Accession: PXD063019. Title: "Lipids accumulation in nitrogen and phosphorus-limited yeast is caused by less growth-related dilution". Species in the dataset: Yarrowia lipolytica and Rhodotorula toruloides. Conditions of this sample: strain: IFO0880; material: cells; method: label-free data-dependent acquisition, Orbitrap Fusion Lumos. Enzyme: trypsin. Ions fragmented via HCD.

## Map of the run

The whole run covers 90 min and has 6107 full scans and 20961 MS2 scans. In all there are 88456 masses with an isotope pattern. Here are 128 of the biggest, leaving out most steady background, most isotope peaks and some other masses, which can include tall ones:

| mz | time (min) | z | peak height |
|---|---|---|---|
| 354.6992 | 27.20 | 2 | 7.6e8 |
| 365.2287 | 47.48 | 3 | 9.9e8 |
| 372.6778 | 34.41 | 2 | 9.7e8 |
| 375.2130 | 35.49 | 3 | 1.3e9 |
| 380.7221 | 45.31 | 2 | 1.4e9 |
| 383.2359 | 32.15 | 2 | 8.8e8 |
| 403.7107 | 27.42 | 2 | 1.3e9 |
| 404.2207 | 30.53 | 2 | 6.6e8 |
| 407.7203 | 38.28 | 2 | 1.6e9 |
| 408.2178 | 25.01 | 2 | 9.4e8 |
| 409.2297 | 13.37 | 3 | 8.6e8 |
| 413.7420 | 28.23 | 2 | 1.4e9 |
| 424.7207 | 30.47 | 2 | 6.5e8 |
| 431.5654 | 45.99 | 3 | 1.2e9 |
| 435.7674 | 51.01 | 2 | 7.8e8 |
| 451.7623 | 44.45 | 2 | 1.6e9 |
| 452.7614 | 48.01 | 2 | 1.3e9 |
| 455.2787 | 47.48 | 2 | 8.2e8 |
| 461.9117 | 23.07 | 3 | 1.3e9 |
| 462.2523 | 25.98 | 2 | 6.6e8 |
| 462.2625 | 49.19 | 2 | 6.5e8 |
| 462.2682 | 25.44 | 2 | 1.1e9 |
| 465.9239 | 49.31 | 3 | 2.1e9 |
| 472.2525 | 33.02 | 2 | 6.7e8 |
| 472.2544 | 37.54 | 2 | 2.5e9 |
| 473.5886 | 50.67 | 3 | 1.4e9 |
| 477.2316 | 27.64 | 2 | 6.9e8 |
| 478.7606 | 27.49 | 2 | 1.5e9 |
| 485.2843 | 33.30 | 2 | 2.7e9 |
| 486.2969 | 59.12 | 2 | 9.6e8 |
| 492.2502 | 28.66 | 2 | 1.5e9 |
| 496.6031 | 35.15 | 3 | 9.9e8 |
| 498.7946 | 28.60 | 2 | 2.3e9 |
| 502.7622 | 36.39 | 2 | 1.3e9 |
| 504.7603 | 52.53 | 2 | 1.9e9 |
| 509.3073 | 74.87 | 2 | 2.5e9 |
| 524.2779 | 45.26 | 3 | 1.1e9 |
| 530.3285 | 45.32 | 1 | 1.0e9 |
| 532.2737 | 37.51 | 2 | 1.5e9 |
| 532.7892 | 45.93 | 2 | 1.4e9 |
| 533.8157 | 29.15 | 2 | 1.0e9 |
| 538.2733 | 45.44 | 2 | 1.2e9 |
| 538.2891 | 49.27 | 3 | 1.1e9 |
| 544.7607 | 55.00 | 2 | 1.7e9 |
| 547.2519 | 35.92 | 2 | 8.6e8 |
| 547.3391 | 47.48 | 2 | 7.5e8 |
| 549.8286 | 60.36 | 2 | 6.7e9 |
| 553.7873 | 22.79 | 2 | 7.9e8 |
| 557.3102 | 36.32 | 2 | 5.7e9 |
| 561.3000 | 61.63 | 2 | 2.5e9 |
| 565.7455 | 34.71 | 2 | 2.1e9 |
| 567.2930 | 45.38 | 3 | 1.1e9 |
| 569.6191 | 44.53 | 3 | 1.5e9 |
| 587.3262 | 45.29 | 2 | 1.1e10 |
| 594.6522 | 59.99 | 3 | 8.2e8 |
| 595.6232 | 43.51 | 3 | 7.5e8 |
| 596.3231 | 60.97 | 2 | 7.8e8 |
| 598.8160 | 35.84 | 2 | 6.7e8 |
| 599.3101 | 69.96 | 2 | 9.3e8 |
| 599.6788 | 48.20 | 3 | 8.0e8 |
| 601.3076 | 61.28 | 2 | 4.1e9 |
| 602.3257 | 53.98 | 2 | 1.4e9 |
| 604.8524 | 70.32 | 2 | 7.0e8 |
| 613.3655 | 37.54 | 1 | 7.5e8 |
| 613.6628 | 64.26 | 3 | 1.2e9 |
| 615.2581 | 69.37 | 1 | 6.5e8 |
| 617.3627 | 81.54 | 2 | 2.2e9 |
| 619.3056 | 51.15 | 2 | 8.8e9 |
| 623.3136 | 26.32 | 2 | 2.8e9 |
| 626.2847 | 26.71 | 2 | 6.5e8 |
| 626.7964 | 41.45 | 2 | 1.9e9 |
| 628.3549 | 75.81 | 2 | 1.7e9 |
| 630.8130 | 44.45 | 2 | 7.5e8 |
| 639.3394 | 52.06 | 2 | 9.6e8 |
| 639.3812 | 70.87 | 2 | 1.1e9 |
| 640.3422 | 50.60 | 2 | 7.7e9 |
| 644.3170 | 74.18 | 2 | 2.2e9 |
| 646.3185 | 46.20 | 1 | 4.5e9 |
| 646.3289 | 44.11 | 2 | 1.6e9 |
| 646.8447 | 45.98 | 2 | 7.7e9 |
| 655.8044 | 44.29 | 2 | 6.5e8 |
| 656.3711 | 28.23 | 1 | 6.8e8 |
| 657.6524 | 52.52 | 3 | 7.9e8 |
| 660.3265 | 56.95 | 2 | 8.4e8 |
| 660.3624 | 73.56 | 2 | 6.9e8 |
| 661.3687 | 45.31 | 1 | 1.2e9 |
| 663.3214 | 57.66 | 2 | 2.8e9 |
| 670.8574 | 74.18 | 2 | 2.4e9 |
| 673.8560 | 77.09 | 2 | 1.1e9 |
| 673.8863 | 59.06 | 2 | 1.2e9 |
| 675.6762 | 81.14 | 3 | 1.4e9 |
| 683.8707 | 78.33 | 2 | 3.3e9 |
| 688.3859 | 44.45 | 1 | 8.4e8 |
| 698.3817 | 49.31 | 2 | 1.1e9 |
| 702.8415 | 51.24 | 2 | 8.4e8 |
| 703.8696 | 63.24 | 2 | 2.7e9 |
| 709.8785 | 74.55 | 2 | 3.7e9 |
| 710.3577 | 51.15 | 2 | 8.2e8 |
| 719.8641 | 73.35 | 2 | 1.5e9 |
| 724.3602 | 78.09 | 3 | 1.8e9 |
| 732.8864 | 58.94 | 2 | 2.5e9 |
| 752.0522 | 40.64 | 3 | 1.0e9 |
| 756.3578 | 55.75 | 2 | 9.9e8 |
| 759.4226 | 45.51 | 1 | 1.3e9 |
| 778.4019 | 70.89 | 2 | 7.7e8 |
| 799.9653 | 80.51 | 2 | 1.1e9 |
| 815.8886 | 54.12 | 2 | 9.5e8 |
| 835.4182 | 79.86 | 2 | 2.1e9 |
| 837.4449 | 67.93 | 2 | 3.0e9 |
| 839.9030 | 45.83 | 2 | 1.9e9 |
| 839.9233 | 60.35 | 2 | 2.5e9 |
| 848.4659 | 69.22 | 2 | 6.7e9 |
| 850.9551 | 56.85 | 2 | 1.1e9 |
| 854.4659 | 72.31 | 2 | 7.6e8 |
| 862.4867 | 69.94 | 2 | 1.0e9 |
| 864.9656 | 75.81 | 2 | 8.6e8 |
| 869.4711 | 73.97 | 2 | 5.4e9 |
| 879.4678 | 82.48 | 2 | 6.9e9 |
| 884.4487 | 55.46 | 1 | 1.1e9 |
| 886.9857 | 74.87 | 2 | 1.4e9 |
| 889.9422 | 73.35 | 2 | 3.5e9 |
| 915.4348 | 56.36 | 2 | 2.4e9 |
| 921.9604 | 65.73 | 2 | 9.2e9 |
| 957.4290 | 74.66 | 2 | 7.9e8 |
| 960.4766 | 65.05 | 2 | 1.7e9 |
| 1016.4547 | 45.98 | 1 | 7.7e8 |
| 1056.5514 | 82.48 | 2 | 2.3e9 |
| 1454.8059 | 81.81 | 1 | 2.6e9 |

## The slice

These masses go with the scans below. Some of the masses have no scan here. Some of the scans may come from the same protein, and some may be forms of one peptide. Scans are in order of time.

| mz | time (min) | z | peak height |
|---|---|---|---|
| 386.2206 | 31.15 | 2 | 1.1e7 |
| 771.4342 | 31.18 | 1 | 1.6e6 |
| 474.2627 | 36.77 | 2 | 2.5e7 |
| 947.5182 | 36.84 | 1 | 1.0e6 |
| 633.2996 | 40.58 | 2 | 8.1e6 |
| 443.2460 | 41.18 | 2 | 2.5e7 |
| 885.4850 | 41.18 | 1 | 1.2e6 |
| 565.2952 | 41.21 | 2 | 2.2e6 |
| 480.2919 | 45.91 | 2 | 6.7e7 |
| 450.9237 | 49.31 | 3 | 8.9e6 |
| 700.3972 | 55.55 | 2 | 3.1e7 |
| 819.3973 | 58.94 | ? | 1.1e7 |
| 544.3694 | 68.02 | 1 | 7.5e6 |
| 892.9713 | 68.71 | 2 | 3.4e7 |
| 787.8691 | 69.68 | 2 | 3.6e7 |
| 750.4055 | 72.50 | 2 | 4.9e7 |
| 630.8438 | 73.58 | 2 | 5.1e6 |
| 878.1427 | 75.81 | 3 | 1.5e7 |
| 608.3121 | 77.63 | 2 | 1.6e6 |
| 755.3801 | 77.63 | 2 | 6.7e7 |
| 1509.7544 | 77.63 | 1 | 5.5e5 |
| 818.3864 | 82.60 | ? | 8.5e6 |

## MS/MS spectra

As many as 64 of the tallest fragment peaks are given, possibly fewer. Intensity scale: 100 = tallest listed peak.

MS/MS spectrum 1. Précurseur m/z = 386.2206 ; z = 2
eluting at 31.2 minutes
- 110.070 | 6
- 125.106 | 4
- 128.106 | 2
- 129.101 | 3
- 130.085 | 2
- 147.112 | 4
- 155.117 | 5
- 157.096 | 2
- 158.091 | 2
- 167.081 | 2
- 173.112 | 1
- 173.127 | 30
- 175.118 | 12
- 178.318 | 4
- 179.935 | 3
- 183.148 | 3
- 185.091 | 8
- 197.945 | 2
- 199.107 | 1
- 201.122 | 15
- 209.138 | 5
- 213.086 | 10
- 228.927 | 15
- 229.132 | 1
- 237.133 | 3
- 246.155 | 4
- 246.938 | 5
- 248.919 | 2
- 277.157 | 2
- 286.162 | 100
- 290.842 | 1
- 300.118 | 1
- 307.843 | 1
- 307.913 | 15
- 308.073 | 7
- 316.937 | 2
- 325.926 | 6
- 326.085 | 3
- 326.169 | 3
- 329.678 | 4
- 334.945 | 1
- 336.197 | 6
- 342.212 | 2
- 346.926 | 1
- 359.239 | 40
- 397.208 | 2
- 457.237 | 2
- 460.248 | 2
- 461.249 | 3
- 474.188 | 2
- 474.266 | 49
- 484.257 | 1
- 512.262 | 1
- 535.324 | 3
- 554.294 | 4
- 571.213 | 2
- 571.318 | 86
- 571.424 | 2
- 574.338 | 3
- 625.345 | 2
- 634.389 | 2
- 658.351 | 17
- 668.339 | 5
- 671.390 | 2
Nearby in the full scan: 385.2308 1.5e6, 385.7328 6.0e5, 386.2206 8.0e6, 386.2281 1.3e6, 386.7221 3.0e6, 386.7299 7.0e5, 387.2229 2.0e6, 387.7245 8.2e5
Peak identities:
y1 +R 175.118
y2 +A 246.155
y3 +L 359.239
y4 +D 474.266
y5 +P 571.318
y5 2+ 286.162
y6 +S 658.351
y6 2+ 329.678
b2 +LS 201.122
y1-NH3 158.091
y2-NH3 229.132
y3-NH3 342.212
y4-NH3 457.237
y5-NH3 554.294
y5-H2O 2+ 277.157
a2 173.127
internal SP-CO 157.096
internal SP-H2O 167.081
internal SP 185.091
internal PD 213.086
internal SPD 300.118
internal PDL 326.169
internal PDLA 397.208
Best match: LSPDLAR
Probability: 95%
Alternative assignments: none close
Another precursor seems to contribute: HVFAGLK [z=2] - y1 147.112, b2 237.133, b5 512.262, y5 535.324, b6 625.345, y6 634.389

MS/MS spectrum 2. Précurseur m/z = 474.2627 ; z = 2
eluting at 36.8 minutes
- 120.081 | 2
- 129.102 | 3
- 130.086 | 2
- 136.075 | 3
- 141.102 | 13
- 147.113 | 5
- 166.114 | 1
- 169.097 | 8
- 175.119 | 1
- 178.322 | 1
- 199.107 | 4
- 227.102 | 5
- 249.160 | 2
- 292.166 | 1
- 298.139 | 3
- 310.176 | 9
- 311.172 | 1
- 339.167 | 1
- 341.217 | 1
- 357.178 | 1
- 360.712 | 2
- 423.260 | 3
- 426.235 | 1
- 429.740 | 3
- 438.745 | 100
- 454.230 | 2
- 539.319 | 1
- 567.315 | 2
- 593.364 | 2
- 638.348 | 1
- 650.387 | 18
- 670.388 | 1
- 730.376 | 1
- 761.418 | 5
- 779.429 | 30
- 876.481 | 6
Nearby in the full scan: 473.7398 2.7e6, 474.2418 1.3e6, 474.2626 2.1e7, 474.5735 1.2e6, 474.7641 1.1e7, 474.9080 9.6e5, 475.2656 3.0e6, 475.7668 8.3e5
Peak identities:
y1 +K 147.113
y2 +Y 310.176
y3 +I 423.260
y5 +GL 593.364
y6 +G 650.387
y7 +E 779.429
y8 +P 876.481
y8 2+ 438.745
b2 +AP 169.097
b3 +E 298.139
b7 638.348
y1-H2O 129.102
y1-NH3 130.086
y2-H2O 292.166
y7-H2O 761.418
y8-H2O 2+ 429.740
a2 141.102
internal PE-CO 199.107
internal PE 227.102
internal GGLI 341.217
internal EGGL 357.178
internal PEGGL 454.230
internal PEGGLI 567.315
Imm-Y 136.075
Best match: APEGGLIYK
Probability: 99%
Alternative assignments: none close

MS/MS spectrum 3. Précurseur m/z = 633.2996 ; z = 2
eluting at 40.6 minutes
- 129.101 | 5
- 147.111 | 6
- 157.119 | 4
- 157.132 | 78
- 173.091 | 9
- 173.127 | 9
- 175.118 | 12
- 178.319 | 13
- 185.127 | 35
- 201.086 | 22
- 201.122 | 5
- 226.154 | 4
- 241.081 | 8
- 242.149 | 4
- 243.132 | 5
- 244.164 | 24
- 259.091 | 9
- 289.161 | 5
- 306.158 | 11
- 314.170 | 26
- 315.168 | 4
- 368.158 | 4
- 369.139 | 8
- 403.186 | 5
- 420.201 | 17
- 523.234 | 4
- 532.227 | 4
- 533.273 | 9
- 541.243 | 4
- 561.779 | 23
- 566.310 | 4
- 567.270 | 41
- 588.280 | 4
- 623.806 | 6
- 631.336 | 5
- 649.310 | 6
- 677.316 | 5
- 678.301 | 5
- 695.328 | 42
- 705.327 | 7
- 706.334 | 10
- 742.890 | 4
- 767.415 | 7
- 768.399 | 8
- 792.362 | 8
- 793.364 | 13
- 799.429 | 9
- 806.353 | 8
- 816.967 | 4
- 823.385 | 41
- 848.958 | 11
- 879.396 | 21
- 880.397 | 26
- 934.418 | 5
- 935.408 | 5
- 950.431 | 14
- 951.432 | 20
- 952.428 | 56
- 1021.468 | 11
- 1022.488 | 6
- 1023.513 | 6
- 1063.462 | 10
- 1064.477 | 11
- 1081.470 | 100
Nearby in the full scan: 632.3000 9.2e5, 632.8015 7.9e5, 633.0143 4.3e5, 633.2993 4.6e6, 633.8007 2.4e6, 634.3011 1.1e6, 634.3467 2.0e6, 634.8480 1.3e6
Peak identities:
y1 +R 175.118
y2 +M 306.158
y3 +N 420.201
y4 +F 567.270
y5 +Q 695.328
y6 +Q 823.385
y7 +E 952.428
y8 +E 1081.470
y8 2+ 541.243
b2 +AI 185.127
b3 +E 314.170
y5-NH3 678.301
y6-NH3 806.353
y7-H2O 934.418
y7-NH3 935.408
y8-H2O 1063.462
y8-H2O 2+ 532.227
a2 157.132
internal EE-H2O 241.081
internal IE 243.132
internal EE 259.091
Best match: AIEEQQFNMR
Probability: 99%
Alternative assignments: none close
Another precursor seems to contribute: AELASSGPFDNR [z=2] - b2 201.086, y2 289.161, y6 705.327, y7 792.362, y8 879.396, y9 950.431

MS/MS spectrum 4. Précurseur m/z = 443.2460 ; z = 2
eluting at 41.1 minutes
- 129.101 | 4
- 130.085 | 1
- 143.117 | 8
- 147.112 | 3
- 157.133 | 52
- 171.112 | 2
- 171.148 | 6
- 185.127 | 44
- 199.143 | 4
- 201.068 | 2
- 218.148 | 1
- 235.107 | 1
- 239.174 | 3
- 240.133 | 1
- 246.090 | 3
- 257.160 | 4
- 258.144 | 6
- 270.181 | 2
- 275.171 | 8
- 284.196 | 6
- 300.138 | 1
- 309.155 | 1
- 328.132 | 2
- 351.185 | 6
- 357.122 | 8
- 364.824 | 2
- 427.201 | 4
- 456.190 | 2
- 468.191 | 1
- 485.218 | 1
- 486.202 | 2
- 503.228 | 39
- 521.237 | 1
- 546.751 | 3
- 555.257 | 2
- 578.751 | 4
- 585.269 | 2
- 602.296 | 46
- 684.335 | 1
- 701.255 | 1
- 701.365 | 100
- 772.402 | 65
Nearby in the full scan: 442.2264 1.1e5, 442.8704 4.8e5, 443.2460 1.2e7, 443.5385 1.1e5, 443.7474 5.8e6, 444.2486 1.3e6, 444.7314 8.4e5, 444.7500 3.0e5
Peak identities:
y1 +K 147.112
y2 +Q 275.171
y3 +C[Nethylmaleimide] 503.228
y4 +V 602.296
y5 +V 701.365
y5 2+ 351.185
y6 +A 772.402
b2 +LA 185.127
b3 +V 284.196
y1-H2O 129.101
y1-NH3 130.085
y2-H2O 257.160
y2-NH3 258.144
y3-H2O 485.218
y3-NH3 486.202
y4-NH3 585.269
y5-NH3 684.335
a2 157.133
internal AV-CO 143.117
internal AV 171.112
internal VV-CO 171.148
internal VV 199.143
internal AVV 270.181
internal VC[Nethylmaleimide]-CO 300.138
internal VC[Nethylmaleimide] 328.132
internal C[Nethylmaleimide]Q 357.122
internal VVC[Nethylmaleimide] 427.201
internal VC[Nethylmaleimide]Q 456.190
internal VVC[Nethylmaleimide]Q 555.257
Best match: LAVVC[Nethylmaleimide]QK
Probability: 95%
Alternative assignments: none close

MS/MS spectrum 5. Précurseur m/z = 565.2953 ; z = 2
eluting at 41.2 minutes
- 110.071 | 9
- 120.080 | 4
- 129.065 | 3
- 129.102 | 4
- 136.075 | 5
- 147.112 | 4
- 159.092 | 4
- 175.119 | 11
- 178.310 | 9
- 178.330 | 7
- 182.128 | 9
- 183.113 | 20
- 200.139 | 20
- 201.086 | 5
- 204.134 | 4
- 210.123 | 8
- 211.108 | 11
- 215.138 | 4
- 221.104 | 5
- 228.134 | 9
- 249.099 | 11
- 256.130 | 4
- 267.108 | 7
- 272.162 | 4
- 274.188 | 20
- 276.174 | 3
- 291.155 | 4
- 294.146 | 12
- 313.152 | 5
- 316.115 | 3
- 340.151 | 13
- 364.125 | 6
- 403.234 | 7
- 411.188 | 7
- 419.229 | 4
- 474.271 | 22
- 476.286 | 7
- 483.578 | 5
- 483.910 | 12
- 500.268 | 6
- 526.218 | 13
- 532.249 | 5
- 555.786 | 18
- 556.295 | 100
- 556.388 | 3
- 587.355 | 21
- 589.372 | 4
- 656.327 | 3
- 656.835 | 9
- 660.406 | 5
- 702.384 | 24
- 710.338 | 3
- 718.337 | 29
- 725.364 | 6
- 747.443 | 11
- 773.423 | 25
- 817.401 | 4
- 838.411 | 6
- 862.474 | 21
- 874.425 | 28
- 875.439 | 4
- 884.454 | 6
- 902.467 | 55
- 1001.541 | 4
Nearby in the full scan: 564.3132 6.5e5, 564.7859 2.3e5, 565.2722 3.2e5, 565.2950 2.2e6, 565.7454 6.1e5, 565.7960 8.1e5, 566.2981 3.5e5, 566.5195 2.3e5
Peak identities:
y1 +R 175.119
y2 +V 274.188
y3 +E 403.234
y4 +A 474.271
y5 +L 587.355
y6 +D 702.384
y7 +A 773.423
y8 +E 902.467
y9 +V 1001.541
b2 +QV 228.134
b6 656.327
y8-H2O 884.454
b2-H2O 210.123
b2-NH3 211.108
b3-NH3 340.151
b4-NH3 411.188
b5-NH3 526.218
b7-NH3 710.338
b8-H2O 838.411
a2 200.139
prec-H2O 2+ 556.295
internal EAD 316.115
Best match: QVEADLAEVR
Probability: 99%
Alternative assignments: none close

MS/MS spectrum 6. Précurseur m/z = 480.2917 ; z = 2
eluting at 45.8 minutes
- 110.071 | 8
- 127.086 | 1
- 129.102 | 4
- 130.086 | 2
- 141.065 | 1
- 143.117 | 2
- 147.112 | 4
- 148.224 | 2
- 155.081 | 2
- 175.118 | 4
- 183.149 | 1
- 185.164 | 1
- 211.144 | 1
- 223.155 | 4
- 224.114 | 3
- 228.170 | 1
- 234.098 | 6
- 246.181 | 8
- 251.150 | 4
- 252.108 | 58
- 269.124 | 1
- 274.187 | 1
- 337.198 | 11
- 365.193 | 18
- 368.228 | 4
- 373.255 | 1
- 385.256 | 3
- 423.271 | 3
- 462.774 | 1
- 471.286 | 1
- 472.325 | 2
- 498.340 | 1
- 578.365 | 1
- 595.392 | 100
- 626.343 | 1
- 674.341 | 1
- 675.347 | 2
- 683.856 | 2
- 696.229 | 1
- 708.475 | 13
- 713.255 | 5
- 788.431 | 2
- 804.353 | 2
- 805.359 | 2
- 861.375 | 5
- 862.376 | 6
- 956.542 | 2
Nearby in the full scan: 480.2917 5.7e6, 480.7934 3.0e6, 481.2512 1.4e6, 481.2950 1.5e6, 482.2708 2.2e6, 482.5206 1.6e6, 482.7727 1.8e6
Peak identities:
y1 +R 175.118
y3 +PL 385.256
y4 +L 498.340
y5 +P 595.392
y6 +I 708.475
y7 2+ +H 423.271
b3 +GGH 252.108
b4 +I 365.193
y3-NH3 368.228
y5-NH3 578.365
b3-H2O 234.098
a3 224.114
a4 337.198
prec-H2O 2+ 471.286
internal IP-CO 183.149
internal IP 211.144
internal HI-CO 223.155
internal HI 251.150
Imm-H 110.071
Best match: GGHIPLPLR
Probability: 99%
Alternative assignments: none close

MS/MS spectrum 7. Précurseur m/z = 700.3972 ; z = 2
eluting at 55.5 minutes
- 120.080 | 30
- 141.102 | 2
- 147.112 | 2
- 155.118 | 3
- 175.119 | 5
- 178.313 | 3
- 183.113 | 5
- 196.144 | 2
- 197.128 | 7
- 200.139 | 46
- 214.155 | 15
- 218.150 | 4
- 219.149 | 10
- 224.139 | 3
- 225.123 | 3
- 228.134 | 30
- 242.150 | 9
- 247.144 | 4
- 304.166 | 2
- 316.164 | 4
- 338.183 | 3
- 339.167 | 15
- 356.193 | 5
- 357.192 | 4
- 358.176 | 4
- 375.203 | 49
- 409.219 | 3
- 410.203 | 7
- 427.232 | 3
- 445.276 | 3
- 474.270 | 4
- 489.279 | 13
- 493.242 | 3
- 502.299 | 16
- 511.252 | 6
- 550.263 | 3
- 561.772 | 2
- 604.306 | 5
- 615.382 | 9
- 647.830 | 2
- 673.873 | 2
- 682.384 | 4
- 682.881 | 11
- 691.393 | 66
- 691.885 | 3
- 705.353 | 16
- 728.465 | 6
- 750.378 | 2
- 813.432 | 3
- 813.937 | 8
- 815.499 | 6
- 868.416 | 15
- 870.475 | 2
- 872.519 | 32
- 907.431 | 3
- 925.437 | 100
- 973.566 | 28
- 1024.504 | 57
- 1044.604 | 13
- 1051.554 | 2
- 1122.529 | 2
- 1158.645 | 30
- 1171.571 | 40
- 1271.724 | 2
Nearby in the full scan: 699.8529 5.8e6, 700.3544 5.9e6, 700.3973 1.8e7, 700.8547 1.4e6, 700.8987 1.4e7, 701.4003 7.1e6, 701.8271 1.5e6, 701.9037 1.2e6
Peak identities:
y1 +K 147.112
y2 +A 218.150
y5 +GGI 445.276
y6 +G 502.299
y7 +I 615.382
y8 +L 728.465
y9 +S 815.499
y10 +G 872.519
y11 +T 973.566
y12 +A 1044.604
y13 +N 1158.645
y14 +L 1271.724
b2 +QL 242.150
b3 +N 356.193
b4 +A 427.232
y2-H2O 200.139
b2-H2O 224.139
b2-NH3 225.123
b3-H2O 338.183
b3-NH3 339.167
b4-H2O 409.219
b4-NH3 410.203
b5-NH3 511.252
b12-H2O 1051.554
a2 214.155
prec-H2O 2+ 691.393
prec-NH3 2+ 691.885
internal IGG 228.134
Best match: QLNATGSLIGGGIAK
Probability: 99%
Alternative assignments: none close

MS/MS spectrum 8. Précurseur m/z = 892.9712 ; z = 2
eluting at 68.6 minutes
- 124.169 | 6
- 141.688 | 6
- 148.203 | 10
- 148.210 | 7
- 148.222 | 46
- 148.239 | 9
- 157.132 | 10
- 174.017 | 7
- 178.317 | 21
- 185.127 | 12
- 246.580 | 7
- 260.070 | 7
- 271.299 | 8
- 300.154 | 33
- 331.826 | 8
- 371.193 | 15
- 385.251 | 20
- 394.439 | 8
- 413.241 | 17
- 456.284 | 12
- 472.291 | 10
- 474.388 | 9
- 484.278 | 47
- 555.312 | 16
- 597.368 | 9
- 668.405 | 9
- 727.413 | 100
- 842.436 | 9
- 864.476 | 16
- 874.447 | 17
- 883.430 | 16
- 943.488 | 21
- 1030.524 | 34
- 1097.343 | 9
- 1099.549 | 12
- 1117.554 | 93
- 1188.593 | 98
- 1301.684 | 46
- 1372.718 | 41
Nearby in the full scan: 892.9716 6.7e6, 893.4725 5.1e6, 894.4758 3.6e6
Peak identities:
y3 +PLR 385.251
y4 +S 472.291
y7 +PSA 727.413
y8 +D 842.436
y9 +T 943.488
y10 +S 1030.524
y11 +S 1117.554
y12 +A 1188.593
y13 +L 1301.684
y14 +A 1372.718
b2 +AL 185.127
b3 +D 300.154
b4 +I 413.241
b5 +A 484.278
b6 +L 597.368
b7 +A 668.405
y11-H2O 1099.549
a2 157.132
a5 456.284
Best match: ALDIALASSTDPSASPLR
Probability: 99%
Alternative assignments: none close

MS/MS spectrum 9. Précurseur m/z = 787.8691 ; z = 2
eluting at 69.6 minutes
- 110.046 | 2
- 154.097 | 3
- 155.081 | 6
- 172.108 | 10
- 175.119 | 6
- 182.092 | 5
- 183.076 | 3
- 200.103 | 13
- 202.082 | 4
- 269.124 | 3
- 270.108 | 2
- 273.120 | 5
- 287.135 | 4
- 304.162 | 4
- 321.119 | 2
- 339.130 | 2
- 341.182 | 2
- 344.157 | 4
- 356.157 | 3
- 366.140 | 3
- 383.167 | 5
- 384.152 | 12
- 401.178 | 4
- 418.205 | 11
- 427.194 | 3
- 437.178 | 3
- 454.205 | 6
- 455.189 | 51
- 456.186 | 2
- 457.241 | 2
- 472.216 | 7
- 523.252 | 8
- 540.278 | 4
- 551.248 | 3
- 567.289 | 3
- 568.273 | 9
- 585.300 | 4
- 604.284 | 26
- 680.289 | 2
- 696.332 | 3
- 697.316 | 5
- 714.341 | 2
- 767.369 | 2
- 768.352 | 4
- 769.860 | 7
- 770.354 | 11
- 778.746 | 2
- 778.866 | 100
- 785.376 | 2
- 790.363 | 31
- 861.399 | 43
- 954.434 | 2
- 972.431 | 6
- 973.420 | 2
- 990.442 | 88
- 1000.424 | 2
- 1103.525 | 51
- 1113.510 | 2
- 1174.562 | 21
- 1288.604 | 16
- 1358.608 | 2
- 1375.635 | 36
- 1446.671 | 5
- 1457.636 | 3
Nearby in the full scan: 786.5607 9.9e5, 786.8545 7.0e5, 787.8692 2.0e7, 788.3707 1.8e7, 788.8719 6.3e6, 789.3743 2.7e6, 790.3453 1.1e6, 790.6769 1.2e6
Peak identities:
y1 +R 175.119
y2 +E 304.162
y3 +N 418.205
y4 +W 604.284
y5 +W 790.363
y6 +A 861.399
y7 +E 990.442
y8 +I 1103.525
y9 +A 1174.562
y10 +N 1288.604
y11 +S 1375.635
y12 +A 1446.671
b2 +QA 200.103
b3 +S 287.135
b4 +N 401.178
b5 +A 472.216
b6 +I 585.300
b7 +E 714.341
b8 +A 785.376
y7-H2O 972.431
y7-NH3 973.420
y11-NH3 1358.608
b2-H2O 182.092
b2-NH3 183.076
b3-H2O 269.124
b3-NH3 270.108
b4-H2O 383.167
b4-NH3 384.152
b5-H2O 454.205
b5-NH3 455.189
b6-H2O 567.289
b6-NH3 568.273
b7-H2O 696.332
b7-NH3 697.316
b8-H2O 767.369
b8-NH3 768.352
b9-NH3 954.434
a2 172.108
prec-H2O 2+ 778.866
internal SN 202.082
internal ASN 273.120
internal ASNA 344.157
Best match: QASNAIEAWWNER
Probability: 99%
Alternative assignments: none close

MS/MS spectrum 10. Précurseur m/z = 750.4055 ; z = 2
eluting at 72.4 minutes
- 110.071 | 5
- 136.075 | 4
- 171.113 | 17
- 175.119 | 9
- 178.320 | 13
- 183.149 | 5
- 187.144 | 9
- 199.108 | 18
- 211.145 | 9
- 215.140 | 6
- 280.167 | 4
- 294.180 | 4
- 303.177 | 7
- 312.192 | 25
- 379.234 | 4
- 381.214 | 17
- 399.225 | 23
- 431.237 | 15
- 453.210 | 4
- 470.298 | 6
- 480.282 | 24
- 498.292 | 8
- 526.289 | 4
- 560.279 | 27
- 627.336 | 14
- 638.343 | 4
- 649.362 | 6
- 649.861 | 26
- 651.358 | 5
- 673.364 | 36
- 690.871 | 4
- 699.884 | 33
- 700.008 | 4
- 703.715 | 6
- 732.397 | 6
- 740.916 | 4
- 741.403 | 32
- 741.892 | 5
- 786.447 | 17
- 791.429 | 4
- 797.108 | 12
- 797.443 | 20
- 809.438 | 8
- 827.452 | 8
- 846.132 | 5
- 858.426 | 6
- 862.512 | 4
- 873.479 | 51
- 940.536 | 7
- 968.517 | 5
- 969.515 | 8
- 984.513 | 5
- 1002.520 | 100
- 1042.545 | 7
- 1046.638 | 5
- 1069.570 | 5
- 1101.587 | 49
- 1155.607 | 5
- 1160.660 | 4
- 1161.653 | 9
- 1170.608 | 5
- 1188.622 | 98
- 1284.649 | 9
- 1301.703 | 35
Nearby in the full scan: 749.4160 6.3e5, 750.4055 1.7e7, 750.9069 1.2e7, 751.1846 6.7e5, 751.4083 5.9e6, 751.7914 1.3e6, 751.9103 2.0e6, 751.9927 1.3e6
Peak identities:
y1 +R 175.119
y2 +Q 303.177
y3 +Q 431.237
y4 +E 560.279
y5 +L 673.364
y6 +L 786.447
y7 +S 873.479
y8 +E 1002.520
y9 +V 1101.587
y10 +S 1188.622
y11 +L 1301.703
y11 2+ 651.358
y12 2+ +P 699.884
b2 +TP 199.108
b3 +L 312.192
b4 +S 399.225
b5 +V 498.292
b6 +E 627.336
b8 +SL 827.452
b9 +L 940.536
b10 +E 1069.570
y8-H2O 984.513
y10-H2O 1170.608
y12-H2O 2+ 690.871
b3-H2O 294.180
b4-H2O 381.214
b5-H2O 480.282
b8-H2O 809.438
a2 171.113
a5 470.298
prec-H2O 2+ 741.403
prec-NH3 2+ 741.892
internal PL-CO 183.149
internal PL 211.145
internal PLSVE 526.289
Best match: TPLSVESLLEQQR
Probability: 99%
Alternative assignments: none close

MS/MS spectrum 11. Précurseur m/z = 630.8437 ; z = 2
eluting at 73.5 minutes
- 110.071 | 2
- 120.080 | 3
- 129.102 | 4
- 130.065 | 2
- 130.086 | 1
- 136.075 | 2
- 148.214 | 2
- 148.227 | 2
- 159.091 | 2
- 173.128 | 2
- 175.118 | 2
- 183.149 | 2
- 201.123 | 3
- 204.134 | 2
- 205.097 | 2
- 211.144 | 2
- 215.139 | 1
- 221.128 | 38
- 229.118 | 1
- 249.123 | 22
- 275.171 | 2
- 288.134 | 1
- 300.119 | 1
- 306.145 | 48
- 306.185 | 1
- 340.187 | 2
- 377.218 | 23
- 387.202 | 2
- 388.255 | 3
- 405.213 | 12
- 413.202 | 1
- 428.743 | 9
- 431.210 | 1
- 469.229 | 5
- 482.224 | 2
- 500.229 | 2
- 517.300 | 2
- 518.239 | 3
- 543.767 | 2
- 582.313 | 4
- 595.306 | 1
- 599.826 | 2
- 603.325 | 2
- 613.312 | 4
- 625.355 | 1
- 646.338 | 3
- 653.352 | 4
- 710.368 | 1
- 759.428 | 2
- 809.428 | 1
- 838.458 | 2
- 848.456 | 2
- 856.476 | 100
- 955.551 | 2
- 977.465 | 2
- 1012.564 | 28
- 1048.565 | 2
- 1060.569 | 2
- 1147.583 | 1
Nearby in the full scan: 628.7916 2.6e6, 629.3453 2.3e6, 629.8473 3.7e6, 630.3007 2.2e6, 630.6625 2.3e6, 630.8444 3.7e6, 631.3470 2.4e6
Peak identities:
y2 +GK 204.134
y3 +A 275.171
y4 +L 388.255
y5 +E 517.300
y6 +E 646.338
y7 +L 759.428
y8 +P 856.476
y8 2+ 428.743
y9 +V 955.551
y10 +G 1012.564
b2 +TF 249.123
b3 +G 306.145
b4 +V 405.213
y1-H2O 129.102
y1-NH3 130.086
y8-H2O 838.458
b3-H2O 288.134
b4-H2O 387.202
a2 221.128
a4 377.218
internal PL-CO 183.149
internal FG 205.097
internal PL 211.144
internal PLE 340.187
internal PLEE 469.229
internal PLEEL 582.313
internal PLEELA 653.352
Imm-F 120.080
Best match: TFGVPLEELAGK
Probability: 99%
Alternative assignments: none close

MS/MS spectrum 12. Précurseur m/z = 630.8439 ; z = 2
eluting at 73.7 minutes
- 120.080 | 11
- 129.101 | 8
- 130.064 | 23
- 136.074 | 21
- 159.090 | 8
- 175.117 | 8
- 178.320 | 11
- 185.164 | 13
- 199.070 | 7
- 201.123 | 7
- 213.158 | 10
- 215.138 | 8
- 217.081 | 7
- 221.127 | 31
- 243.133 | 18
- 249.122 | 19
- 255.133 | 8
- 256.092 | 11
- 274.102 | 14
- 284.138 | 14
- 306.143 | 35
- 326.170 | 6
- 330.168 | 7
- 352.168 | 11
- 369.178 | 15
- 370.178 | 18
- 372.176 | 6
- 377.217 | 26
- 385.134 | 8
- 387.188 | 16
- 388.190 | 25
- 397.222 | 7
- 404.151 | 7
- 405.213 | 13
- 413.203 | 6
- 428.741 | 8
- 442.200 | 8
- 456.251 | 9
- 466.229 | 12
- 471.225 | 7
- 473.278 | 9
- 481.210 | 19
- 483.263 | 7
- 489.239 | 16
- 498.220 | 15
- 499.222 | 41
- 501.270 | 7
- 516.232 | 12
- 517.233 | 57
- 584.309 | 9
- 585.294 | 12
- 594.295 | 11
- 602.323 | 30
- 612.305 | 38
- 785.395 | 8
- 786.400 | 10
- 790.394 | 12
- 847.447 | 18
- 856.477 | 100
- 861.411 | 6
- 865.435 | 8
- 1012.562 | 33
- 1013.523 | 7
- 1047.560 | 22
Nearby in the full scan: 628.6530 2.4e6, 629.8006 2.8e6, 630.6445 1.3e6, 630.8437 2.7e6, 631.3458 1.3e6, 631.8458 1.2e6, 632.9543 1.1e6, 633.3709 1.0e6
The same precursor as scan 11 and at about the same time. Recurring here: scan 11's b2, b3, b4, y8, y8 2+ and y10.
Peak identities:
y8 856.477
y8 2+ 428.741
y10 +GV 1012.562
b2 +TF 249.122
b3 +G 306.143
b4 +V 405.213
y1-H2O 129.101
a2 221.127
a4 377.217
internal LEE 372.176
Imm-F 120.080
Best match: TFGVPLEELAGK
Probability: 85%
Alternative assignments: none of these [15%]

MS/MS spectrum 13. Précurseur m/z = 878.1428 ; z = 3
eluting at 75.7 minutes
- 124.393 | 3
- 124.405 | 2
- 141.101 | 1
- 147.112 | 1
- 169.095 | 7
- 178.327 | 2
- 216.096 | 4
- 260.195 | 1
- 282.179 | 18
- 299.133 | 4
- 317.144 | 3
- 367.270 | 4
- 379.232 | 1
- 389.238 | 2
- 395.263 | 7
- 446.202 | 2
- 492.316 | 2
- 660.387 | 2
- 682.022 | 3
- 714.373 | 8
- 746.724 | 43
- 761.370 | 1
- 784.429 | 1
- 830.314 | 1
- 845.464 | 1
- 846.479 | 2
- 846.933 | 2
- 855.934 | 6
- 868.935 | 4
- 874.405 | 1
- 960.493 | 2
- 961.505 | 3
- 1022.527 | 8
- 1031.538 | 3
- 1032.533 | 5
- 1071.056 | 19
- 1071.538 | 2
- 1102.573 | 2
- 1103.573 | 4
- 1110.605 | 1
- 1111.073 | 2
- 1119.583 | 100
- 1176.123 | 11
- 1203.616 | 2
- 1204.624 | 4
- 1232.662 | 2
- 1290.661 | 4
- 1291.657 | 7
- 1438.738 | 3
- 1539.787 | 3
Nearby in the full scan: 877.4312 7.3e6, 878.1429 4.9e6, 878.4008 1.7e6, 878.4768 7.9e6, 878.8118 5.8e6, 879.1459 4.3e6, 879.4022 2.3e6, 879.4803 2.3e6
Peak identities:
y15 2+ 761.370
y21 2+ 1022.527
y22 2+ +P 1071.056
y23 2+ +P 1119.583
y24 2+ +L 1176.123
y25 2+ +I 1232.662
b2 +PA 169.095
b3 +I 282.179
b4 +L 395.263
b5 +P 492.316
y23-NH3 2+ 1111.073
a2 141.101
a4 367.270
internal SQ 216.096
Best match: PAILPPPGLAALSQGPRPSSASGFSTR
Probability: 60%
Alternative assignments: none of these [40%]

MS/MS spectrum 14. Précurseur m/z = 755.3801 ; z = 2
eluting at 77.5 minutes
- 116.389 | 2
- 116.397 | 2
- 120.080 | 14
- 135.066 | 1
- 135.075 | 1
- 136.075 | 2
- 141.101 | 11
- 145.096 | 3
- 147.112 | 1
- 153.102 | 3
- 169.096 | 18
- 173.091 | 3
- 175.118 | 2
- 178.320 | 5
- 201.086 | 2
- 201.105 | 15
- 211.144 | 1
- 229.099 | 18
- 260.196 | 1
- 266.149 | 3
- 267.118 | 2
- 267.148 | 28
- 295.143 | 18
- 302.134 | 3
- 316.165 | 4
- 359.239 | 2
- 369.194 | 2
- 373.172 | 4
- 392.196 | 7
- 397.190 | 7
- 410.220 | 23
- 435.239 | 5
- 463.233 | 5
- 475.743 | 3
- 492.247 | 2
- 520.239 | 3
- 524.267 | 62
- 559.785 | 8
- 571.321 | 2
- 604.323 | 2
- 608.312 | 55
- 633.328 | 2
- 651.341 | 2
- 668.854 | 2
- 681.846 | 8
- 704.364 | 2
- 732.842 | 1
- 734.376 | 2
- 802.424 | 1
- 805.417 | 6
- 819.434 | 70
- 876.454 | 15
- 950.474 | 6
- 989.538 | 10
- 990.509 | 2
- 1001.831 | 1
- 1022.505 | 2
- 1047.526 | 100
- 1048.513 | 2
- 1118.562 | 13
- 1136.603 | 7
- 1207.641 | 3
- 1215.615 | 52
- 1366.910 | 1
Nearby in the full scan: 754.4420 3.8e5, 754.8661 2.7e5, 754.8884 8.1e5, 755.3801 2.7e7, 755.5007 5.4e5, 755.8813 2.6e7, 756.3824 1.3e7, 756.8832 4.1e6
Peak identities:
y1 +R 175.118
y3 +AL 359.239
y5 +YE 651.341
y7 +PA 819.434
y7 2+ 410.220
y8 +M 950.474
y8 2+ 475.743
y9 +P 1047.526
y9 2+ 524.267
y10 +A 1118.562
y10 2+ 559.785
y11 +P 1215.615
y11 2+ 608.312
y12 2+ +F 681.846
b2 +FF 295.143
b3 +P 392.196
b4 +A 463.233
y5-H2O 633.328
y6-H2O 704.364
a2 267.148
a4 435.239
internal PA-CO 141.101
internal PA 169.096
internal EA-CO 173.091
internal EA 201.086
internal PM-CO 201.105
internal PM 229.099
internal PAP 266.149
internal FPA 316.165
internal PAPM 397.190
Imm-F 120.080
Imm-Y 136.075
Best match: FFPAPMPAYEALR
Probability: 99%
Alternative assignments: none close

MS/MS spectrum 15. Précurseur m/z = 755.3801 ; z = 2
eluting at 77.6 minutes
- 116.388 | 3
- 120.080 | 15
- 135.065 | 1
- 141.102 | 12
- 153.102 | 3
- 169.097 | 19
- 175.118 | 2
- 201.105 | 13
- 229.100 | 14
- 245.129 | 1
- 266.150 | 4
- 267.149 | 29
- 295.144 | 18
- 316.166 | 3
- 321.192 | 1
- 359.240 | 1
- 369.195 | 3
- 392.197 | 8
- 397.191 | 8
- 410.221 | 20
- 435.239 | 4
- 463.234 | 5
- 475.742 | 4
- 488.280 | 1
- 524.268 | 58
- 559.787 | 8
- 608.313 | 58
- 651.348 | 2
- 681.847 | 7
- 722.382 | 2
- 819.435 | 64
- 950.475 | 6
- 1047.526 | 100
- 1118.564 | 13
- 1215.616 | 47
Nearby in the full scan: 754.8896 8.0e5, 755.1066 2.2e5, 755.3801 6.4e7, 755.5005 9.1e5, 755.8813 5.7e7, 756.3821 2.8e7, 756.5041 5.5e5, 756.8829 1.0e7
The same precursor as scan 14 and at about the same time. The peaks in common include that scan's y8 2+, y9, y9 2+, y10, y10 2+, y11, y11 2+ and y12 2+.
Peak identities:
y1 +R 175.118
y3 +AL 359.240
y4 +E 488.280
y5 +Y 651.348
y6 +A 722.382
y7 +P 819.435
y7 2+ 410.221
y8 +M 950.475
y8 2+ 475.742
y9 +P 1047.526
y9 2+ 524.268
y10 +A 1118.564
y10 2+ 559.787
y11 +P 1215.616
y11 2+ 608.313
y12 2+ +F 681.847
b2 +FF 295.144
b3 +P 392.197
b4 +A 463.234
a2 267.149
a4 435.239
internal PA-CO 141.102
internal PA 169.097
internal PM-CO 201.105
internal PM 229.100
internal FP 245.129
internal PAP 266.150
internal FPA 316.166
internal PAPM 397.191
Imm-F 120.080
Best match: FFPAPMPAYEALR
Probability: 99%
Alternative assignments: none close

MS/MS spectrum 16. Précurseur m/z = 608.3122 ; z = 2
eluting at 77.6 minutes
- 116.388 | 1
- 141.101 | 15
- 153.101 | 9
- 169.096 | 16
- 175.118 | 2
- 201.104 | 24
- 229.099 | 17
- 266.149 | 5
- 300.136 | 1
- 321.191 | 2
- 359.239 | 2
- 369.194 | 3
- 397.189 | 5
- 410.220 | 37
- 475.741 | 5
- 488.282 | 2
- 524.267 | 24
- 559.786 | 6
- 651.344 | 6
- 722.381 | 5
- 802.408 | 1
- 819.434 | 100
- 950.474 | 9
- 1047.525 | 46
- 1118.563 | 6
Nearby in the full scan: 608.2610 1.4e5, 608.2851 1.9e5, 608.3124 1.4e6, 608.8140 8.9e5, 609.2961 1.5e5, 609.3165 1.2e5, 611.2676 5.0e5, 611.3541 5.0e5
Against scan 14, this peptide measures about 294.14 Da lighter. The two peak together, so the shorter may have broken off the longer in the ion source. Shared peaks include scan 14's y7, y7 2+, y8, y8 2+, y9, y9 2+, y10 and y10 2+. Moved by the same mass: that scan's b4 to 169.096 (b2 here).
Peak identities:
y1 +R 175.118
y3 +AL 359.239
y4 +E 488.282
y5 +Y 651.344
y6 +A 722.381
y7 +P 819.434
y7 2+ 410.220
y8 +M 950.474
y8 2+ 475.741
y9 +P 1047.525
y9 2+ 524.267
y10 +A 1118.563
y10 2+ 559.786
b2 +PA 169.096
b3 +P 266.149
b4 +M 397.189
y7-NH3 802.408
a2 141.101
a4 369.194
internal PM-CO 201.104
internal PM 229.099
internal APM 300.136
Best match: PAPMPAYEALR
Probability: 99%
Alternative assignments: none close

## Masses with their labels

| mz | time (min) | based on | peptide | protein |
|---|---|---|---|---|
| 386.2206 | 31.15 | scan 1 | LSPDLAR | RNA helicase (A0A0K3C877) |
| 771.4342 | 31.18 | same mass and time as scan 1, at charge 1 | LSPDLAR | RNA helicase (A0A0K3C877) |
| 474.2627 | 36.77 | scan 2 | APEGGLIYK | GAF domain-containing protein (A0A0K3CAH2) |
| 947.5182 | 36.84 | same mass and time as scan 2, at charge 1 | APEGGLIYK | GAF domain-containing protein (A0A0K3CAH2) |
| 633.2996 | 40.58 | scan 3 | AIEEQQFNMR | RNA helicase (A0A0K3C877) |
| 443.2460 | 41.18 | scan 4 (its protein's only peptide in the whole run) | LAVVC[Nethylmaleimide]QK | sphingolipid C(9)-methyltransferase (A0A0K3CNN6) (rests on one peptide) |
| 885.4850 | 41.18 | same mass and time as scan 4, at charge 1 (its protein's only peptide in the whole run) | LAVVC[Nethylmaleimide]QK | sphingolipid C(9)-methyltransferase (A0A0K3CNN6) (rests on one peptide) |
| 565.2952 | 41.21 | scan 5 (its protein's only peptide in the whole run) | QVEADLAEVR | Sas10 C-terminal domain-containing protein (A0A2S9ZXJ6) (rests on one peptide) |
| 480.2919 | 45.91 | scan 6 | GGHIPLPLR | RNA helicase (A0A0K3C877) |
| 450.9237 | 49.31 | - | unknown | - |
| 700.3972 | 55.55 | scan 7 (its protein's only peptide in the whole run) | QLNATGSLIGGGIAK | Complex 1 protein (A0A0K3C838) (rests on one peptide) |
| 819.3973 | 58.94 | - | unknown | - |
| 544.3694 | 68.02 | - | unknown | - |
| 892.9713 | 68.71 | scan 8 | ALDIALASSTDPSASPLR | GAF domain-containing protein (A0A0K3CAH2) |
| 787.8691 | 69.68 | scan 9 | QASNAIEAWWNER | GAF domain-containing protein (A0A0K3CAH2) |
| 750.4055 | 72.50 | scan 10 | TPLSVESLLEQQR | RNA helicase (A0A0K3C877) |
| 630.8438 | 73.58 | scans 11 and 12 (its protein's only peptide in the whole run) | TFGVPLEELAGK | BY PROTMAP: gi|472581766|gb|EMS19481.1| Rho GTPase-activating protein [Rhodosporidium toruloides NP11] gi|647402502|emb|CDR48735.1| RHTO0S20e00232g1_1 [Rhodosporidium toruloides] (A0A0K3CMI6) (rests on one peptide) |
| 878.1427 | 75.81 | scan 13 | PAILPPPGLAALSQGPRPSSASGFSTR (uncertain) | GAF domain-containing protein (A0A0K3CAH2), if the peptide is right |
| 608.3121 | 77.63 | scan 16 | PAPMPAYEALR | GAF domain-containing protein (A0A0K3CAH2) |
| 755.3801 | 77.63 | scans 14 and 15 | FFPAPMPAYEALR | GAF domain-containing protein (A0A0K3CAH2) |
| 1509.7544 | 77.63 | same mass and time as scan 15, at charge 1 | FFPAPMPAYEALR | GAF domain-containing protein (A0A0K3CAH2) |
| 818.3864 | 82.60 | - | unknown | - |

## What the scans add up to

- Scans 1, 3, 6 and 10: 4 peptides of RNA helicase (FGENESH: predicted gene_1.663, A0A0K3C877). These scans cover residues 6-18, 457-465, 580-589 and 876-882 of its 903 residues.
- Scans 2, 8, 9, 14, 15 and 16: 5 peptides of GAF domain-containing protein (FGENESH: predicted gene_2.570, A0A0K3CAH2). These scans cover residues 158-170, 405-417, 570-587 and 612-620 of its 686 residues. Scan 13 may belong here too.